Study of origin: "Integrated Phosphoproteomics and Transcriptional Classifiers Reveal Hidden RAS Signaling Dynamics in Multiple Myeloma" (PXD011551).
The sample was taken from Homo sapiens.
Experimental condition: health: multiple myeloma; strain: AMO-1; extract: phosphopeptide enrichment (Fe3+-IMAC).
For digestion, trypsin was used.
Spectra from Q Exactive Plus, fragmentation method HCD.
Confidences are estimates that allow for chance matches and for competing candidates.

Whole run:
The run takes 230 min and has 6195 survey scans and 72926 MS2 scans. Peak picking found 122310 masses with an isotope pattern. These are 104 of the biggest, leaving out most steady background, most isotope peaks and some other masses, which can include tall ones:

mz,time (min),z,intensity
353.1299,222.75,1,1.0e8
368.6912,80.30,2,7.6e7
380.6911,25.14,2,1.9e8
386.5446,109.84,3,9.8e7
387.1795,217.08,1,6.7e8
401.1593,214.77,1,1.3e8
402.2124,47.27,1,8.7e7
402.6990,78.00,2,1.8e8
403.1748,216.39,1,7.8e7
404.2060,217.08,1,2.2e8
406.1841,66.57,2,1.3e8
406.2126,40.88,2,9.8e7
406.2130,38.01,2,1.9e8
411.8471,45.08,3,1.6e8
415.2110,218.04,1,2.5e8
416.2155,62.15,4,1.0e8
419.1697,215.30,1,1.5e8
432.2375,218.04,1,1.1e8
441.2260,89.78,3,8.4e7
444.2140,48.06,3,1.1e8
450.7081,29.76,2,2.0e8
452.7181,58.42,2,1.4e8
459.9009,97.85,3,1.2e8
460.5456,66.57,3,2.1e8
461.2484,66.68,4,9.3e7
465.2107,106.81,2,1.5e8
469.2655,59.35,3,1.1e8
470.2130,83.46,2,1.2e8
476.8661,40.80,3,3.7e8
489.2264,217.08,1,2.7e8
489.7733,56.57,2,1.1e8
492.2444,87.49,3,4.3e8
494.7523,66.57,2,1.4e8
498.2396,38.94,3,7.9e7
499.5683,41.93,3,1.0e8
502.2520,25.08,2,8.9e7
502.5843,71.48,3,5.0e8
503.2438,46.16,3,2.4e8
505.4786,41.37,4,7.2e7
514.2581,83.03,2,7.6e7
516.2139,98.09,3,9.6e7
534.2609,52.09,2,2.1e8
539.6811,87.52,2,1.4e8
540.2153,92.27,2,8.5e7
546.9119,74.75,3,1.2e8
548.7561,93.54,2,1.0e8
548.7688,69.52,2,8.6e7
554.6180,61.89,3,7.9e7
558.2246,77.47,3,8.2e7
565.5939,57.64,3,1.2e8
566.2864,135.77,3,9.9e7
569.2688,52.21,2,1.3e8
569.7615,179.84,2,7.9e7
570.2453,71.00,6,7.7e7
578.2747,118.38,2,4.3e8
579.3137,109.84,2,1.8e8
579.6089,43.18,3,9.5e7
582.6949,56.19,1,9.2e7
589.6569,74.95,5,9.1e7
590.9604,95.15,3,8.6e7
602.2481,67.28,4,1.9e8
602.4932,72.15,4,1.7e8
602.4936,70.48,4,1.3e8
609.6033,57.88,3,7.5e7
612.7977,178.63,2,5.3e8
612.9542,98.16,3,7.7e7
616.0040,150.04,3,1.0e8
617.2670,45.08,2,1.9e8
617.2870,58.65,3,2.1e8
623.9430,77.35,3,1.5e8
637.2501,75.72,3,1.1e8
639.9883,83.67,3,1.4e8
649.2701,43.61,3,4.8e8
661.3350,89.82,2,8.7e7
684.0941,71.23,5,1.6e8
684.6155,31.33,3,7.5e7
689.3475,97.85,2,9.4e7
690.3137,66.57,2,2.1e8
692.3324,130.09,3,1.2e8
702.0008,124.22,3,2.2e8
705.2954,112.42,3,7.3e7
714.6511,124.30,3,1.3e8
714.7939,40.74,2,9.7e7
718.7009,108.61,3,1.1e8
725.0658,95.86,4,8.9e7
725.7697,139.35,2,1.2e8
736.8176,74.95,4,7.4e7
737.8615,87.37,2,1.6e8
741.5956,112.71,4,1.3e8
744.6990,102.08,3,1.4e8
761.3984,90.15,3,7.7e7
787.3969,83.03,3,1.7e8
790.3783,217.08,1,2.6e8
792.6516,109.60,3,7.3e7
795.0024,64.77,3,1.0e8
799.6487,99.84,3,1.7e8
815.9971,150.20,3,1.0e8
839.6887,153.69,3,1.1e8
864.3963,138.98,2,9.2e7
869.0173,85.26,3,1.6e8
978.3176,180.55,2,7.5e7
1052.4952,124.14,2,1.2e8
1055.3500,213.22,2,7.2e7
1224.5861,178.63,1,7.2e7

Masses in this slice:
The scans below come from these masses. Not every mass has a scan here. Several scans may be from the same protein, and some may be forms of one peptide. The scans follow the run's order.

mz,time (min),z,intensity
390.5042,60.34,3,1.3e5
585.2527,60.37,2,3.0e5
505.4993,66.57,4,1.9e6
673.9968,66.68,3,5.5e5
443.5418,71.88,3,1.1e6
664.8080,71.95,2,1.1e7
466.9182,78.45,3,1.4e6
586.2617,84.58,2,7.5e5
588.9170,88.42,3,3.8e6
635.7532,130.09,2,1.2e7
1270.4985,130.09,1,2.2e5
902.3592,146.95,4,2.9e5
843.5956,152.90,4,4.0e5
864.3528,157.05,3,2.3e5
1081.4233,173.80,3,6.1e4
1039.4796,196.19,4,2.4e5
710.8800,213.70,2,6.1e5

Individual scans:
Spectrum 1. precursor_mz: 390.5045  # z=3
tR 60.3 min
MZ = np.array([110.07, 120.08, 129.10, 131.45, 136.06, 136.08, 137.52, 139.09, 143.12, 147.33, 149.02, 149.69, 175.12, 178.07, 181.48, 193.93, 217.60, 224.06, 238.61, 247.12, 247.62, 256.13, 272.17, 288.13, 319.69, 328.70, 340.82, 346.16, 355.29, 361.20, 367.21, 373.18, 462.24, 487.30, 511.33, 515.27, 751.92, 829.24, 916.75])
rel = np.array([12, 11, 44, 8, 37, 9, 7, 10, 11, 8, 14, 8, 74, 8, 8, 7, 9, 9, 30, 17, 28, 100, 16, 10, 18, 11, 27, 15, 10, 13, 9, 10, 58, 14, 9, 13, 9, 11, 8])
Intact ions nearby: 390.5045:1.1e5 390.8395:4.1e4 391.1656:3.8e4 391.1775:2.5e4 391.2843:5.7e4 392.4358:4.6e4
Interpretation: KDES(ph)PATWR
P(correct): 90%
Other possibilities: n/a
Source protein: Protein phosphatase 1 regulatory subunit 12A (PPP1R12A, O14974)
Peaks accounted for: 175.12 is y1 | 361.20 is y2 | 462.24 is y3 | 515.27 is y4-H2O

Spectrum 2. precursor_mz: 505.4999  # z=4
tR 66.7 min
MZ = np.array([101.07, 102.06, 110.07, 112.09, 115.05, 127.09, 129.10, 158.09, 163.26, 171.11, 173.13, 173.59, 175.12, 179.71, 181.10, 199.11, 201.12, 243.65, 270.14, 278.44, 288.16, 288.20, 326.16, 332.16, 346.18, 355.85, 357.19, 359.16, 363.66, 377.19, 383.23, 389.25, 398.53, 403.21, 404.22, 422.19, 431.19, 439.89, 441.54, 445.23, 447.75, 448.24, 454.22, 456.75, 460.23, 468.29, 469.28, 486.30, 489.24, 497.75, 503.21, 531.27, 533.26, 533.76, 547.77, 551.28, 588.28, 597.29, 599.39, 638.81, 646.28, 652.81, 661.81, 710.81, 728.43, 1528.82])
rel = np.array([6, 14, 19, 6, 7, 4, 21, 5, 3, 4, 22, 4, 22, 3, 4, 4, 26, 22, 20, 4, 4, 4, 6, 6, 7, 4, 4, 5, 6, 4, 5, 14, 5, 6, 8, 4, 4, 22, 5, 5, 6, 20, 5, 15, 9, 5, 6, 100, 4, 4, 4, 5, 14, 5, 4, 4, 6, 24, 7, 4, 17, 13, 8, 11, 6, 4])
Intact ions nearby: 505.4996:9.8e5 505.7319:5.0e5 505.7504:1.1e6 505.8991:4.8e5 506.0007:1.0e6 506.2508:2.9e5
Interpretation: RKNSTGS(ph)GHSAQELPTIR
P(correct): 55%
Other possibilities: RKNS(ph)TGSGHSAQELPTIR 25%; RKNST(ph)GSGHSAQELPTIR 15%
The doubt is over which residue is modified.
Source protein: Unconventional prefoldin RPB5 interactor 1 (URI1, O94763)
Peaks accounted for under the best match: 175.12 is y1 | 288.20 is y2 | 389.25 is y3 | 486.30 is y4 | 243.65 is y4++ | 599.39 is y5 | 728.43 is y6 | 503.21 is b9++ | 646.28 is b12++ | 431.19 is b12+++ | 710.81 is b13++ | 158.09 is y1-NH3 | 468.29 is y4-H2O | 469.28 is y4-NH3 | 357.19 is b7-H3PO4++ | 454.22 is b9-H3PO4++ | 497.75 is b10-H3PO4++ | 533.26 is b11-H3PO4++ | 597.29 is b12-H3PO4++ | 661.81 is b13-H3PO4++ | 171.11 is int. PT-CO | 181.10 is int. PT-H2O | 199.11 is int. PT | 101.07 is Q immonium | 102.06 is E immonium | 110.07 is H immonium | 112.09 is R-NH3 immonium

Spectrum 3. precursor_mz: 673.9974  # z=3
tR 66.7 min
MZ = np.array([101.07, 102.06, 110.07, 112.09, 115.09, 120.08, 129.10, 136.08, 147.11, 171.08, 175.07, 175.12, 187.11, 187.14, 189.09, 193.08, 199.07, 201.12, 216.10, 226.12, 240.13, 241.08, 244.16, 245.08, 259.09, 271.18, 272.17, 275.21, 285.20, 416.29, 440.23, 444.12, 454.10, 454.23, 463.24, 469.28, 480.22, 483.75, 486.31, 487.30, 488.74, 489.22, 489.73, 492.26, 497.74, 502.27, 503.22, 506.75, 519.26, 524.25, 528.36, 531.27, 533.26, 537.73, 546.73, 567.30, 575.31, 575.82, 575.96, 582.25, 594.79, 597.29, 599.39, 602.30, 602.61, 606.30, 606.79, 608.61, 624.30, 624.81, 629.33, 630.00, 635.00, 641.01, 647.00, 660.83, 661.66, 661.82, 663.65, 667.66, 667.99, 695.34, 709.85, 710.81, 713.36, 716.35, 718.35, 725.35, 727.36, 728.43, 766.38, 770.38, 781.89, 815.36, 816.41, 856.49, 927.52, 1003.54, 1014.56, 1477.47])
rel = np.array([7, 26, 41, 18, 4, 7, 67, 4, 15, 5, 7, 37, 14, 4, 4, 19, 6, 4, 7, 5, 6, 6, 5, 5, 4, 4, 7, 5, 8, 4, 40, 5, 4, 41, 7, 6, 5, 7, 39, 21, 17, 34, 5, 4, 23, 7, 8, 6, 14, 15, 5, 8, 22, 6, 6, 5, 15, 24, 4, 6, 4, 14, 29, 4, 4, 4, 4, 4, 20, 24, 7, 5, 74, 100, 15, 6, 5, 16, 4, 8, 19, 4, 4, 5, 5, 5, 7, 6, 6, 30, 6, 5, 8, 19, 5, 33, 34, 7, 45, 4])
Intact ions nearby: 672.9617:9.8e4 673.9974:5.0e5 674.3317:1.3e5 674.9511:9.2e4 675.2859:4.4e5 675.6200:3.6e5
Interpretation: RKNS(ph)TGSGHSAQELPTIR as its M+1 isotope
P(correct): 55%
Other possibilities: RKNSTGS(ph)GHSAQELPTIR as its M+1 isotope 30%; RKNST(ph)GSGHSAQELPTIR as its M+1 isotope 15%
The doubt is over which residue is modified.
Source protein: Unconventional prefoldin RPB5 interactor 1 (URI1, O94763)
Peaks accounted for under the best match: 175.12 is y1 | 486.31 is y4 | 599.39 is y5 | 728.43 is y6 | 856.49 is y7 | 927.52 is y8 | 1014.56 is y9 | 727.36 is y14++ | 285.20 is b2 | 503.22 is b9++ | 546.73 is b10++ | 582.25 is b11++ | 710.81 is b13++ | 271.18 is y2-NH3 | 469.28 is y4-NH3 | 567.30 is y10-H2O++ | 713.36 is b7-H3PO4 | 770.38 is b8-H3PO4 | 454.23 is b9-H3PO4++ | 497.74 is b10-H3PO4++ | 537.73 is b10-H2O++ | 533.26 is b11-H3PO4++ | 597.29 is b12-H3PO4++ | 661.82 is b13-H3PO4++ | 718.35 is b14-H3PO4++ | 641.01 is p-H3PO4+++ | 667.66 is p-H2O+++ | 667.99 is p-NH3+++ | 101.07 is Q immonium | 102.06 is E immonium | 110.07 is H immonium | 112.09 is R-NH3 immonium

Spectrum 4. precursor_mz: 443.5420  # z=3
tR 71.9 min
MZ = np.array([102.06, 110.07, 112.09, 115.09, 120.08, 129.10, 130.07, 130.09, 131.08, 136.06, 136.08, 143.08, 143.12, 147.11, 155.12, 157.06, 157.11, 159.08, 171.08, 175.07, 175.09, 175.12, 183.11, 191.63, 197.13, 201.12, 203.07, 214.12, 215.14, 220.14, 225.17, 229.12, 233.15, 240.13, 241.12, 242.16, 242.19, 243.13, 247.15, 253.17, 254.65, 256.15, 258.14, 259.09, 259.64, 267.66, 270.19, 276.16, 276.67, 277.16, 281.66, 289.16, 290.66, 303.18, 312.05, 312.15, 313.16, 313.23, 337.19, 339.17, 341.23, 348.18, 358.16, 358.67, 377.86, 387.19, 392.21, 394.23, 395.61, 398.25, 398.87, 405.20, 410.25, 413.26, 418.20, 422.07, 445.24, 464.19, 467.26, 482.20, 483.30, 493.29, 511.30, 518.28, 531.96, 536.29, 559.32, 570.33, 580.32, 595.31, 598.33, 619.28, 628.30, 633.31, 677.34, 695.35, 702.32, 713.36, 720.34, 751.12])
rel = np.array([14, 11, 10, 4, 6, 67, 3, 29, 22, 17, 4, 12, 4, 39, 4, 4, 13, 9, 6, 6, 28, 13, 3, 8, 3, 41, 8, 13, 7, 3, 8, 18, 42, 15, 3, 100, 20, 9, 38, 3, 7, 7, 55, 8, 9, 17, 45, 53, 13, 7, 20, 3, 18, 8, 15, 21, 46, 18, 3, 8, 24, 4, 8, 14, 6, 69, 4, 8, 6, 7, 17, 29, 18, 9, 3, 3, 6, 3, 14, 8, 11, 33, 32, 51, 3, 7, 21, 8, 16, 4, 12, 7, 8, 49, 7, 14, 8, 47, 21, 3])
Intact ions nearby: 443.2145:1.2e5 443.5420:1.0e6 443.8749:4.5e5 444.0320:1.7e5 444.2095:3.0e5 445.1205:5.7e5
Interpretation: RLAS(ph)TSDIEEK
P(correct): 95%
Other possibilities: RLAST(ph)SDIEEK 5%
The doubt is over which residue is modified.
Source protein: Protein phosphatase 1 regulatory subunit 12A (PPP1R12A, O14974)
Peaks accounted for under the best match: 147.11 is y1 | 276.16 is y2 | 405.20 is y3 | 518.28 is y4 | 259.64 is y4++ | 633.31 is y5 | 720.34 is y6 | 270.19 is b2 | 341.23 is b3 | 129.10 is y1-H2O | 130.09 is y1-NH3 | 258.14 is y2-H2O | 387.19 is y3-H2O | 702.32 is y6-H2O | 253.17 is b2-NH3 | 410.25 is b4-H3PO4 | 511.30 is b5-H3PO4 | 256.15 is b5-H3PO4++ | 598.33 is b6-H3PO4 | 713.36 is b7-H3PO4 | 242.19 is a2 | 313.23 is a3 | 358.16 is int. DIE | 102.06 is E immonium | 112.09 is R-NH3 immonium

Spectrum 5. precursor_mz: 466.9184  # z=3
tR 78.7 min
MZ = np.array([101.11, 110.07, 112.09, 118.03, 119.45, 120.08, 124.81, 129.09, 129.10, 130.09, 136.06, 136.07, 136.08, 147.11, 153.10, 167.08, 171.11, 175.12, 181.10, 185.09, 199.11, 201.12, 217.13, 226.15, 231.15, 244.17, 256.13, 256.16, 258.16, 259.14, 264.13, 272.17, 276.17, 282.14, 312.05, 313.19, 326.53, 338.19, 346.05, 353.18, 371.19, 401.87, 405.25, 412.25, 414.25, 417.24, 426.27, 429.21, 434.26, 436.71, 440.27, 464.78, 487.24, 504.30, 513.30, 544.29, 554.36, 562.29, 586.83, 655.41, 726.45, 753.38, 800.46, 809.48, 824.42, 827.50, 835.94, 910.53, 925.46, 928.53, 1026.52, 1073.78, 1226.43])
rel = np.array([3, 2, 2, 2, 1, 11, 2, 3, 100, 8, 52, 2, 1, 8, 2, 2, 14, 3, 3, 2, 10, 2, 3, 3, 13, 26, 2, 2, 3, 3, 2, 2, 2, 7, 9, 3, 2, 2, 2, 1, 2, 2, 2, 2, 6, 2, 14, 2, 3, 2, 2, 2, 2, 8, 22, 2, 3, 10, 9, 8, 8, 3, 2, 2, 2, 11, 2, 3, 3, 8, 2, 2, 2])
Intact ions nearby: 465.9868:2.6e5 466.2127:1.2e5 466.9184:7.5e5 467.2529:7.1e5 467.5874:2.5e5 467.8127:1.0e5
Interpretation: KFPTTATKIS(ph)PK
P(correct): 99%
Other possibilities: n/a
Source protein: Protein phosphatase 1 regulatory subunit 12A (PPP1R12A, O14974)
Peaks accounted for: 147.11 is y1 | 244.17 is y2 | 753.38 is y6 | 824.42 is y7 | 925.46 is y8 | 1026.52 is y9 | 562.29 is y10++ | 276.17 is b2 | 129.10 is y1-H2O | 130.09 is y1-NH3 | 226.15 is y2-H2O | 313.19 is y3-H3PO4 | 426.27 is y4-H3PO4 | 554.36 is y5-H3PO4 | 655.41 is y6-H3PO4 | 726.45 is y7-H3PO4 | 827.50 is y8-H3PO4 | 414.25 is y8-H3PO4++ | 928.53 is y9-H3PO4 | 464.78 is y9-H3PO4++ | 513.30 is y10-H3PO4++ | 586.83 is y11-H3PO4++ | 258.16 is b2-H2O | 259.14 is b2-NH3 | 101.11 is a1 | 434.26 is p-H3PO4+++ | 371.19 is int. PTTA | 120.08 is F immonium

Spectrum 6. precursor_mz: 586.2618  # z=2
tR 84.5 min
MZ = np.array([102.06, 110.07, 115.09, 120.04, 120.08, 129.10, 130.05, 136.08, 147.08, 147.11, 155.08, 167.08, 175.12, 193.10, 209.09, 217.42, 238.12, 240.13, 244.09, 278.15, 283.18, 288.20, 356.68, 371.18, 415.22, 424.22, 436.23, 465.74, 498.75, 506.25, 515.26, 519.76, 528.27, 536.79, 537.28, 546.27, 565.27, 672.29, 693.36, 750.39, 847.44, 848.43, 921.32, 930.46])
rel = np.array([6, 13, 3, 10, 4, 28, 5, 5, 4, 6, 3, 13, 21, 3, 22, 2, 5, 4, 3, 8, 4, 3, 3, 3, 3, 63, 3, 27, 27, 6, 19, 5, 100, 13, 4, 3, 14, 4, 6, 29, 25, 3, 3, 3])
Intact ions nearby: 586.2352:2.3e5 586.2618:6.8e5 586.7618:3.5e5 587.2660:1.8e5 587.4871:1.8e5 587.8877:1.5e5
Interpretation: (ac)-TT(ph)PGKENFR
P(correct): 98%
Other possibilities: n/a
Source protein: Importin subunit alpha-5 (KPNA1, P52294)
Peaks accounted for: 175.12 is y1 | 436.23 is y3 | 565.27 is y4 | 693.36 is y5 | 750.39 is y6 | 847.44 is y7 | 424.22 is y7++ | 415.22 is y7-H2O++ | 465.74 is y8-H3PO4++ | 537.28 is p-H3PO4++ | 283.18 is int. PGK | 102.06 is E immonium | 120.08 is F immonium

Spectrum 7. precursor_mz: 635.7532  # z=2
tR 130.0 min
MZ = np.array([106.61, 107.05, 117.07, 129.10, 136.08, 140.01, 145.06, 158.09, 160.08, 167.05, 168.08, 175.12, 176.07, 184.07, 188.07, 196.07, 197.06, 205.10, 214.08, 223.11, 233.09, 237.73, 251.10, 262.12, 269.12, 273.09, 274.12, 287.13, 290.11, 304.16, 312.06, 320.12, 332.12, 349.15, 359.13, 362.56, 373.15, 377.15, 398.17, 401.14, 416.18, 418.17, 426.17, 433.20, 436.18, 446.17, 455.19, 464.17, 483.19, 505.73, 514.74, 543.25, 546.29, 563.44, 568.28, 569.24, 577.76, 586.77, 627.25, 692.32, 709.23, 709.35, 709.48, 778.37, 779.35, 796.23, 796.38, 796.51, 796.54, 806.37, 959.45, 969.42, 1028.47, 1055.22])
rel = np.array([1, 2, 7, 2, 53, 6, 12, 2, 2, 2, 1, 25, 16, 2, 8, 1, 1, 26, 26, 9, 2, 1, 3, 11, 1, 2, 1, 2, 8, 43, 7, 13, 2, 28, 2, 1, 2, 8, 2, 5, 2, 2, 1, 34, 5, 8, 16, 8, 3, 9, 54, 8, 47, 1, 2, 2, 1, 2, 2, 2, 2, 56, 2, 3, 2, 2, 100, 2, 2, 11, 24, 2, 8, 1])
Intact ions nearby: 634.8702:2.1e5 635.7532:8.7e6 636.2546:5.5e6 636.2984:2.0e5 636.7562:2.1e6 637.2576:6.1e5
Interpretation: SGS(ph)YSYLEER
P(correct): 99%
Other possibilities: n/a
Source protein: Protein phosphatase 1 regulatory subunit 12A (PPP1R12A, O14974)
Peaks accounted for: 175.12 is y1 | 304.16 is y2 | 433.20 is y3 | 546.29 is y4 | 709.35 is y5 | 796.38 is y6 | 959.45 is y7 | 145.06 is b2 | 312.06 is b3 | 158.09 is y1-NH3 | 287.13 is y2-NH3 | 416.18 is y3-NH3 | 692.32 is y5-NH3 | 778.37 is y6-H2O | 779.35 is y6-NH3 | 1028.47 is y8-H3PO4 | 514.74 is y8-H3PO4++ | 543.25 is y9-H3PO4++ | 214.08 is b3-H3PO4 | 377.15 is b4-H3PO4 | 464.17 is b5-H3PO4 | 117.07 is a2 | 586.77 is p-H3PO4++ | 223.11 is int. YS-CO | 233.09 is int. YS-H2O | 251.10 is int. YS | 136.08 is Y immonium

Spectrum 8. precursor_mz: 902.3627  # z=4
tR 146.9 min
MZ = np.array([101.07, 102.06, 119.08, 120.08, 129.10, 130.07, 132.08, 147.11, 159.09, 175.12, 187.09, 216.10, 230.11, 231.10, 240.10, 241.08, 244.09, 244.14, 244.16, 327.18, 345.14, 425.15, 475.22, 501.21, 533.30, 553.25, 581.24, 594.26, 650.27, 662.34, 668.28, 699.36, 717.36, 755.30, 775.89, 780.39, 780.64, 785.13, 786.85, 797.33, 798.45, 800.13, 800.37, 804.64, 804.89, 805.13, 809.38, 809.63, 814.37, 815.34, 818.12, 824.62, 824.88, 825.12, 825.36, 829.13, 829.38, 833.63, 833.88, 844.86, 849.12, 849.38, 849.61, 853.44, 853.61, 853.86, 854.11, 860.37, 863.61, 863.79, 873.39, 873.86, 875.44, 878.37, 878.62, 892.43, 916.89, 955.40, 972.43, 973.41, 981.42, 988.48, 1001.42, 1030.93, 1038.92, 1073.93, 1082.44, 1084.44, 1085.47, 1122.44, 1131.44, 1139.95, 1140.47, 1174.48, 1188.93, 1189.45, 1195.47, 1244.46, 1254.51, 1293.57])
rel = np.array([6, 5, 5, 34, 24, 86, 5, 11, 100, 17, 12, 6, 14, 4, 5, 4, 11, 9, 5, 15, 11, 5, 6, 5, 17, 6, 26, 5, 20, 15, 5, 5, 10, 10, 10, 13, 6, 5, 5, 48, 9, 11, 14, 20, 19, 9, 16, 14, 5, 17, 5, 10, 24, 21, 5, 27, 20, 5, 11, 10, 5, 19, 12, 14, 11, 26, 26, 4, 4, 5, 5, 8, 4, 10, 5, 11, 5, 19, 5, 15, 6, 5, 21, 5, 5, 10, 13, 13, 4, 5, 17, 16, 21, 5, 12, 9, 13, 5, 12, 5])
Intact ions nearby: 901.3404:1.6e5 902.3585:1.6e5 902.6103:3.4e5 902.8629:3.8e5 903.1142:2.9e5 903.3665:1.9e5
Interpretation: RST(ph)GVSFWTQDSDENEQEQQS(ph)DTEEGSNKK
P(correct): 60%
Other possibilities: RS(ph)TGVSFWTQDSDENEQEQQS(ph)DTEEGSNKK 35%
The doubt is over which residue is modified.
Source protein: Protein phosphatase 1 regulatory subunit 12A (PPP1R12A, O14974)
Peaks accounted for under the best match: 147.11 is y1 | 533.30 is y5 | 662.34 is y6 | 892.43 is y8 | 1174.48 is y10 | 1131.44 is y19++ | 1188.93 is y20++ | 244.14 is b2 | 425.15 is b3 | 581.24 is b5 | 668.28 is b6 | 815.34 is b7 | 1001.42 is b8 | 501.21 is b8++ | 129.10 is y1-H2O | 916.89 is y16-H3PO4++ | 981.42 is y17-H3PO4++ | 1038.92 is y18-H3PO4++ | 1082.44 is y19-H3PO4++ | 1122.44 is y19-H2O++ | 1139.95 is y20-H3PO4++ | 1244.46 is y21-NH3++ | 1254.51 is y22-H3PO4++ | 327.18 is b3-H3PO4 | 650.27 is b6-H2O | 717.36 is b7-H3PO4 | 797.33 is b7-H2O | 1084.44 is b9-H2O | 553.25 is a5 | 345.14 is int. TQD | 101.07 is Q immonium | 102.06 is E immonium | 120.08 is F immonium | 159.09 is W immonium

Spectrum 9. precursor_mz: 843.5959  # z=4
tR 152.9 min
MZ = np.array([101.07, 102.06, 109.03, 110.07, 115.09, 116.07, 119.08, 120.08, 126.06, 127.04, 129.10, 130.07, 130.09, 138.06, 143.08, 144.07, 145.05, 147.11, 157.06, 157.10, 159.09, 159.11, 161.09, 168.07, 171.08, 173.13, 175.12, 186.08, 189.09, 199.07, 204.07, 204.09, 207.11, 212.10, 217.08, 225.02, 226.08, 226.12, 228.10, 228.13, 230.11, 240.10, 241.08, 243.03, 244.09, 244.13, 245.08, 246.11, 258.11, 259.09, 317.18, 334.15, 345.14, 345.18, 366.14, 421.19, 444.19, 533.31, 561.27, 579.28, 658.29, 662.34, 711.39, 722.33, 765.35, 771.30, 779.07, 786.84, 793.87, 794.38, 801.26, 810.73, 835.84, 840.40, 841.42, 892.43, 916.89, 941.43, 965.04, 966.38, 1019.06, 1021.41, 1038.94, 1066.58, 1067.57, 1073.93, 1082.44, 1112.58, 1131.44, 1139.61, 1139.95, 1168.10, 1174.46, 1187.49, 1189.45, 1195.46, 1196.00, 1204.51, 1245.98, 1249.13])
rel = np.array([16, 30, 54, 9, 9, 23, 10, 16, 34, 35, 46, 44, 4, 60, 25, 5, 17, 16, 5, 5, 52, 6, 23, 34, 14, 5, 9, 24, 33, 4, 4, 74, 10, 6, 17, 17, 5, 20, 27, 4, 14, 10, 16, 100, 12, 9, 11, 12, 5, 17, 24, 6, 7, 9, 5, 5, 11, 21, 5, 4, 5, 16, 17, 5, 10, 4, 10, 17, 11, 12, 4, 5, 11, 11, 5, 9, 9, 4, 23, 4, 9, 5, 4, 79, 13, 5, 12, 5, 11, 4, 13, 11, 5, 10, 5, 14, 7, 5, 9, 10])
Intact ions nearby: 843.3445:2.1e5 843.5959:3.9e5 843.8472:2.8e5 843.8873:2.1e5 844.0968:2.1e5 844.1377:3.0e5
Interpretation: STGVSFWTQDSDENEQEQQS(ph)DTEEGSNKK as its M+1 isotope
P(correct): 95%
Other possibilities: n/a
Source protein: Protein phosphatase 1 regulatory subunit 12A (PPP1R12A, O14974)
Peaks accounted for: 147.11 is y1 | 533.31 is y5 | 662.34 is y6 | 892.43 is y8 | 1174.46 is y10 | 1131.44 is y19++ | 189.09 is b2 | 246.11 is b3 | 345.18 is b4 | 579.28 is b6 | 765.35 is b7 | 129.10 is y1-H2O | 130.09 is y1-NH3 | 771.30 is y13-H2O++ | 835.84 is y14-NH3++ | 916.89 is y16-H3PO4++ | 1021.41 is y17-H2O++ | 1038.94 is y18-H3PO4++ | 1082.44 is y19-H3PO4++ | 171.08 is b2-H2O | 228.10 is b3-H2O | 561.27 is b6-H2O | 161.09 is a2 | 317.18 is a4 | 226.12 is int. GVS-H2O | 244.13 is int. GVS | 345.14 is int. TQD | 421.19 is int. SFW | 101.07 is Q immonium | 102.06 is E immonium | 120.08 is F immonium | 159.09 is W immonium

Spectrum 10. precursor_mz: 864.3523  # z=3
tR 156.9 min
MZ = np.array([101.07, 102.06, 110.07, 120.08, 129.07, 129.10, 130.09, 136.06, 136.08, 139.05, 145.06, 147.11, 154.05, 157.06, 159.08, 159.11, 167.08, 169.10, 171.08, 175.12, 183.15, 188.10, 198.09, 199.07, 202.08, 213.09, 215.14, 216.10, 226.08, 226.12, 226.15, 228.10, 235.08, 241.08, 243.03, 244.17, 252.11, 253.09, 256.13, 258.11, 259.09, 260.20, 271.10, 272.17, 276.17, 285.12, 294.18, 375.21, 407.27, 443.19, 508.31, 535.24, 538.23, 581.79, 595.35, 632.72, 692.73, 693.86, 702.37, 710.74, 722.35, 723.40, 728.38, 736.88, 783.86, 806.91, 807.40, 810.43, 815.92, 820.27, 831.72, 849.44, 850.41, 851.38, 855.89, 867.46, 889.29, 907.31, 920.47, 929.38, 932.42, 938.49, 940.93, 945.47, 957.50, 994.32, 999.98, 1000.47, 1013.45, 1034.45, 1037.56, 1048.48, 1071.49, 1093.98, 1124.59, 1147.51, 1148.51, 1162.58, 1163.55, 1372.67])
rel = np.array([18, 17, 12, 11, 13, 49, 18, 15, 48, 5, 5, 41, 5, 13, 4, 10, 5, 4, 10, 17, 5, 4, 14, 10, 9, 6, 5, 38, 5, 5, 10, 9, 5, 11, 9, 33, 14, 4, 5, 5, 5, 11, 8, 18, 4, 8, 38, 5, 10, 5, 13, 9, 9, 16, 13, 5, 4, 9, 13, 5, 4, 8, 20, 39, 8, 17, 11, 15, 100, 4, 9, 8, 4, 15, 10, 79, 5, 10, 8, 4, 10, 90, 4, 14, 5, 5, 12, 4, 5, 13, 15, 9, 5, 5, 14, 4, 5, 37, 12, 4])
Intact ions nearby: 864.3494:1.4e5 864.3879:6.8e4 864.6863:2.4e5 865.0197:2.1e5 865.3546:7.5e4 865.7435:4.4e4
Interpretation: YS(ph)QGDDDGSSSSGGSSVAGSQSTLFK
P(correct): 30%
Other possibilities: YSQGDDDGSSSS(ph)GGSSVAGSQSTLFK 15%; YSQGDDDGSSSSGGS(ph)SVAGSQSTLFK 15%; YSQGDDDGS(ph)SSSGGSSVAGSQSTLFK 15%
The doubt is over which residue is modified.
Source protein: SUN domain-containing protein 2 (SUN2, Q9UH99), if the peptide is right
Peaks accounted for under the best match: 147.11 is y1 | 294.18 is y2 | 407.27 is y3 | 508.31 is y4 | 595.35 is y5 | 723.40 is y6 | 810.43 is y7 | 867.46 is y8 | 938.49 is y9 | 1037.56 is y10 | 1124.59 is y11 | 129.10 is y1-H2O | 130.09 is y1-NH3 | 276.17 is y2-H2O | 849.44 is y8-H2O | 920.47 is y9-H2O | 820.27 is b8-H3PO4 | 907.31 is b9-H3PO4 | 994.32 is b10-H3PO4 | 198.09 is int. AGS-H2O | 202.08 is int. SGG | 216.10 is int. AGS | 101.07 is Q immonium | 120.08 is F immonium | 136.08 is Y immonium

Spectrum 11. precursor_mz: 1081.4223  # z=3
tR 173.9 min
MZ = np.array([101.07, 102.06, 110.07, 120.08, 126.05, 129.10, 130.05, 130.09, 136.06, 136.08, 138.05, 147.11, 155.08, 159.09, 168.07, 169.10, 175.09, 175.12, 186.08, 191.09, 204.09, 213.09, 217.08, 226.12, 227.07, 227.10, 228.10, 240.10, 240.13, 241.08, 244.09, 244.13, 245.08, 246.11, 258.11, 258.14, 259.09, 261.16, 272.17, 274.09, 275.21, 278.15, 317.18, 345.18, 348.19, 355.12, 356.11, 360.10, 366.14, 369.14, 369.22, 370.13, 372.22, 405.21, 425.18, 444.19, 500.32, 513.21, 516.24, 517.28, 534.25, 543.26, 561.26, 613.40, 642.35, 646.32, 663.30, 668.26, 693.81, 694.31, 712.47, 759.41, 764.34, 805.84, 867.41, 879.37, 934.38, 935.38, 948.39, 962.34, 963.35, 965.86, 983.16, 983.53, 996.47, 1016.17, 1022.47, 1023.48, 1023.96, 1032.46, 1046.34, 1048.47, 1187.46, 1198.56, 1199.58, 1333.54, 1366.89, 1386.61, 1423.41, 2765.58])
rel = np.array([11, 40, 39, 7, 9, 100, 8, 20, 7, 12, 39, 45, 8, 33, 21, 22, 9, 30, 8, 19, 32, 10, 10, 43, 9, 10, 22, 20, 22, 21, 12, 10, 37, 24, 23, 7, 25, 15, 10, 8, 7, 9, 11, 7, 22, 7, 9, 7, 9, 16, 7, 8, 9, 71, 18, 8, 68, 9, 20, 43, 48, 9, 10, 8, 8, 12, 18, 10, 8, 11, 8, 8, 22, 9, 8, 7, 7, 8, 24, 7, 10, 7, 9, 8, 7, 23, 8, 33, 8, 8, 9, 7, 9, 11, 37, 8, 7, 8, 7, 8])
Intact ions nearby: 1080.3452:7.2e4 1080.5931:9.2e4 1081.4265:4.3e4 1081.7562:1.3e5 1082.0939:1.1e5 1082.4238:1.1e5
Interpretation: STGVSFWTQDSDENEQEQQS(ph)DTEEGSNK
P(correct): 85%
Other possibilities: n/a
Source protein: Protein phosphatase 1 regulatory subunit 12A (PPP1R12A, O14974)
Peaks accounted for: 147.11 is y1 | 261.16 is y2 | 348.19 is y3 | 405.21 is y4 | 534.25 is y5 | 663.30 is y6 | 764.34 is y7 | 879.37 is y8 | 246.11 is b3 | 345.18 is b4 | 129.10 is y1-H2O | 130.09 is y1-NH3 | 244.13 is y2-NH3 | 516.24 is y5-H2O | 948.39 is y9-H3PO4 | 1333.54 is y12-H3PO4 | 228.10 is b3-H2O | 317.18 is a4 | 240.13 is int. TGV-H2O | 258.14 is int. TGV | 101.07 is Q immonium | 102.06 is E immonium | 120.08 is F immonium | 159.09 is W immonium

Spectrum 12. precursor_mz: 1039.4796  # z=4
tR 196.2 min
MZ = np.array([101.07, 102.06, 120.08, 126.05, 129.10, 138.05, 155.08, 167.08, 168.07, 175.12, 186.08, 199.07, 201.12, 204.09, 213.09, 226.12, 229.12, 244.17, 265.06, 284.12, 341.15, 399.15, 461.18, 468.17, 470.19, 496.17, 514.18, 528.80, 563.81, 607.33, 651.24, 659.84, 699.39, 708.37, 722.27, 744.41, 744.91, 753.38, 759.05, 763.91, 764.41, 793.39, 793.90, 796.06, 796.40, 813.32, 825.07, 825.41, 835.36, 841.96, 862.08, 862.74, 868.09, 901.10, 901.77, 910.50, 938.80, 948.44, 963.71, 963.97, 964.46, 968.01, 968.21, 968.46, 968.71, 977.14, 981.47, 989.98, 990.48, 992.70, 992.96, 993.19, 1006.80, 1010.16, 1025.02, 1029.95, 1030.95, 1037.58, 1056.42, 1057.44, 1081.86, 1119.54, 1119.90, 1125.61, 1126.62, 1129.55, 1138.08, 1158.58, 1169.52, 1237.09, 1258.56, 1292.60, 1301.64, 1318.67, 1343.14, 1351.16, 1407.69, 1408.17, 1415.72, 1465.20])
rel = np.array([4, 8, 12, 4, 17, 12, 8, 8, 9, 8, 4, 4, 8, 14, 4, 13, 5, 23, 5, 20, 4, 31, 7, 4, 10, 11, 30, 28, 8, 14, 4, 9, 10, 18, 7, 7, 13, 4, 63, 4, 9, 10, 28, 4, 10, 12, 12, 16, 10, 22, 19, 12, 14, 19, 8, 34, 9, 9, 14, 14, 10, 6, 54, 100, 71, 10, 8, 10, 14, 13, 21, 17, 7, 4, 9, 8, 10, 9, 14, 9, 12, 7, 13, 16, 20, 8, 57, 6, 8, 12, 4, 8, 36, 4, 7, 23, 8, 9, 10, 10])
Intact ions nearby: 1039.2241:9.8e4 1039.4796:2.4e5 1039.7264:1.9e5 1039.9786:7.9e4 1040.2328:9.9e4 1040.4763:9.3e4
Interpretation: ADPGEDDLGGTVDIVES(ph)EPENDHGVELLDQNSSIRVPR as its M+1 isotope
P(correct): 90%
Other possibilities: n/a
Source protein: Zinc finger Y-chromosomal protein (ZFY, P08048) (or a close relative)
Peaks accounted for: 175.12 is y1 | 528.80 is y9++ | 699.39 is y12++ | 763.91 is y13++ | 841.96 is y15++ | 910.50 is y16++ | 607.33 is y16+++ | 1025.02 is y18++ | 1138.08 is y20++ | 759.05 is y20+++ | 992.70 is y36++++ | 284.12 is b3 | 341.15 is b4 | 470.19 is b5 | 813.32 is b8 | 1351.16 is y24-H3PO4++ | 1407.69 is y25-H3PO4++ | 1465.20 is y26-H3PO4++ | 399.15 is int. DPGE | 514.18 is int. PGEDD | 101.07 is Q immonium | 102.06 is E immonium | 764.41 is y13++ M+1 | 992.96 is y36++++ M+1

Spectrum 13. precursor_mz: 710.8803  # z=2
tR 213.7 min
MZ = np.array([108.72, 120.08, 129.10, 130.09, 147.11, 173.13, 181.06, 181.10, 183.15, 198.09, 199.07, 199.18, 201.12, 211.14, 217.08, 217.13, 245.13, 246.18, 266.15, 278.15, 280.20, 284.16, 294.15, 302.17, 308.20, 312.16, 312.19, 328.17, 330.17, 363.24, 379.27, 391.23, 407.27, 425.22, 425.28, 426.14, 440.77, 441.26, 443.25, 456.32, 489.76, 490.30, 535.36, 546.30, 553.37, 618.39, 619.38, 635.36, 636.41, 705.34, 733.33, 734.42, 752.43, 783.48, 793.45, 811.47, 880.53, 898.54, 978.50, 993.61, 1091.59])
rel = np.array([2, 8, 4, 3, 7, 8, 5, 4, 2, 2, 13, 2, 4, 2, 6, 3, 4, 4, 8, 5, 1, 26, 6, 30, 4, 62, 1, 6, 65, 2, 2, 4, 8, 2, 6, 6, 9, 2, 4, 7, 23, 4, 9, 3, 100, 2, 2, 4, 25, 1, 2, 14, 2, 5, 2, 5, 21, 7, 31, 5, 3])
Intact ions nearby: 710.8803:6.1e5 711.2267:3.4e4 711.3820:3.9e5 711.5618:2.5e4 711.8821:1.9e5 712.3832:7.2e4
Interpretation: (ac)-SSILPFT(ph)PPIVK
P(correct): 99%
Other possibilities: n/a
Source protein: Mothers against decapentaplegic homolog 3 (SMAD3, P84022)
Peaks accounted for: 147.11 is y1 | 246.18 is y2 | 456.32 is y4 | 553.37 is y5 | 978.50 is y8 | 489.76 is y8++ | 1091.59 is y9 | 217.08 is b2 | 330.17 is b3 | 443.25 is b4 | 129.10 is y1-H2O | 130.09 is y1-NH3 | 636.41 is y6-H3PO4 | 783.48 is y7-H3PO4 | 880.53 is y8-H3PO4 | 440.77 is y8-H3PO4++ | 993.61 is y9-H3PO4 | 199.07 is b2-H2O | 312.16 is b3-H2O | 302.17 is a3 | 173.13 is int. SI-CO | 183.15 is int. LP-CO | 201.12 is int. SI | 211.14 is int. LP | 217.13 is int. PF-CO | 245.13 is int. PF | 308.20 is int. PPI | 407.27 is int. PPIV | 426.14 is int. PFT(ph) | 733.33 is int. PFT(ph)PPI | 120.08 is F immonium

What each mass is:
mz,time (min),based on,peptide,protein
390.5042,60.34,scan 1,KDES(ph)PATWR,PPP1R12A
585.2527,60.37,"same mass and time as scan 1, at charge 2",KDES(ph)PATWR,PPP1R12A
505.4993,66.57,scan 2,RKNSTGS(ph)GHSAQELPTIR (site uncertain),URI1
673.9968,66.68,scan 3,RKNS(ph)TGSGHSAQELPTIR as its M+1 isotope (site uncertain),URI1
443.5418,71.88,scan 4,RLAS(ph)TSDIEEK (site uncertain),PPP1R12A
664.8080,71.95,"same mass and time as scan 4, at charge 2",RLAS(ph)TSDIEEK (site uncertain),PPP1R12A
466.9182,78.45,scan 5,KFPTTATKIS(ph)PK,PPP1R12A
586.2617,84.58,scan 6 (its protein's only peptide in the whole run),(ac)-TT(ph)PGKENFR,KPNA1 (rests on one peptide)
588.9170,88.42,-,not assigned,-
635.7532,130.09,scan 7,SGS(ph)YSYLEER,PPP1R12A
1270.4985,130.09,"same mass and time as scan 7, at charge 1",SGS(ph)YSYLEER,PPP1R12A
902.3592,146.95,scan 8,RST(ph)GVSFWTQDSDENEQEQQS(ph)DTEEGSNKK (site uncertain),PPP1R12A
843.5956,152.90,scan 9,STGVSFWTQDSDENEQEQQS(ph)DTEEGSNKK as its M+1 isotope,PPP1R12A
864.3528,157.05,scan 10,YS(ph)QGDDDGSSSSGGSSVAGSQSTLFK (only a guess),"SUN2, if the peptide is right"
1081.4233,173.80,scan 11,STGVSFWTQDSDENEQEQQS(ph)DTEEGSNK,PPP1R12A
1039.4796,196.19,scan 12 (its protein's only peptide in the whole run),ADPGEDDLGGTVDIVES(ph)EPENDHGVELLDQNSSIRVPR as its M+1 isotope,ZFY (or a close relative) (rests on one peptide)
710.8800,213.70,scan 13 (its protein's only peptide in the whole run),(ac)-SSILPFT(ph)PPIVK,SMAD3 (rests on one peptide)

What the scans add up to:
- Scans 1, 4, 5, 7, 8, 9 and 11: 7 peptides of Protein phosphatase 1 regulatory subunit 12A (PPP1R12A, O14974). These scans cover residues 413-424, 429-437, 504-514, 851-880 and 908-917 of its 1030 residues.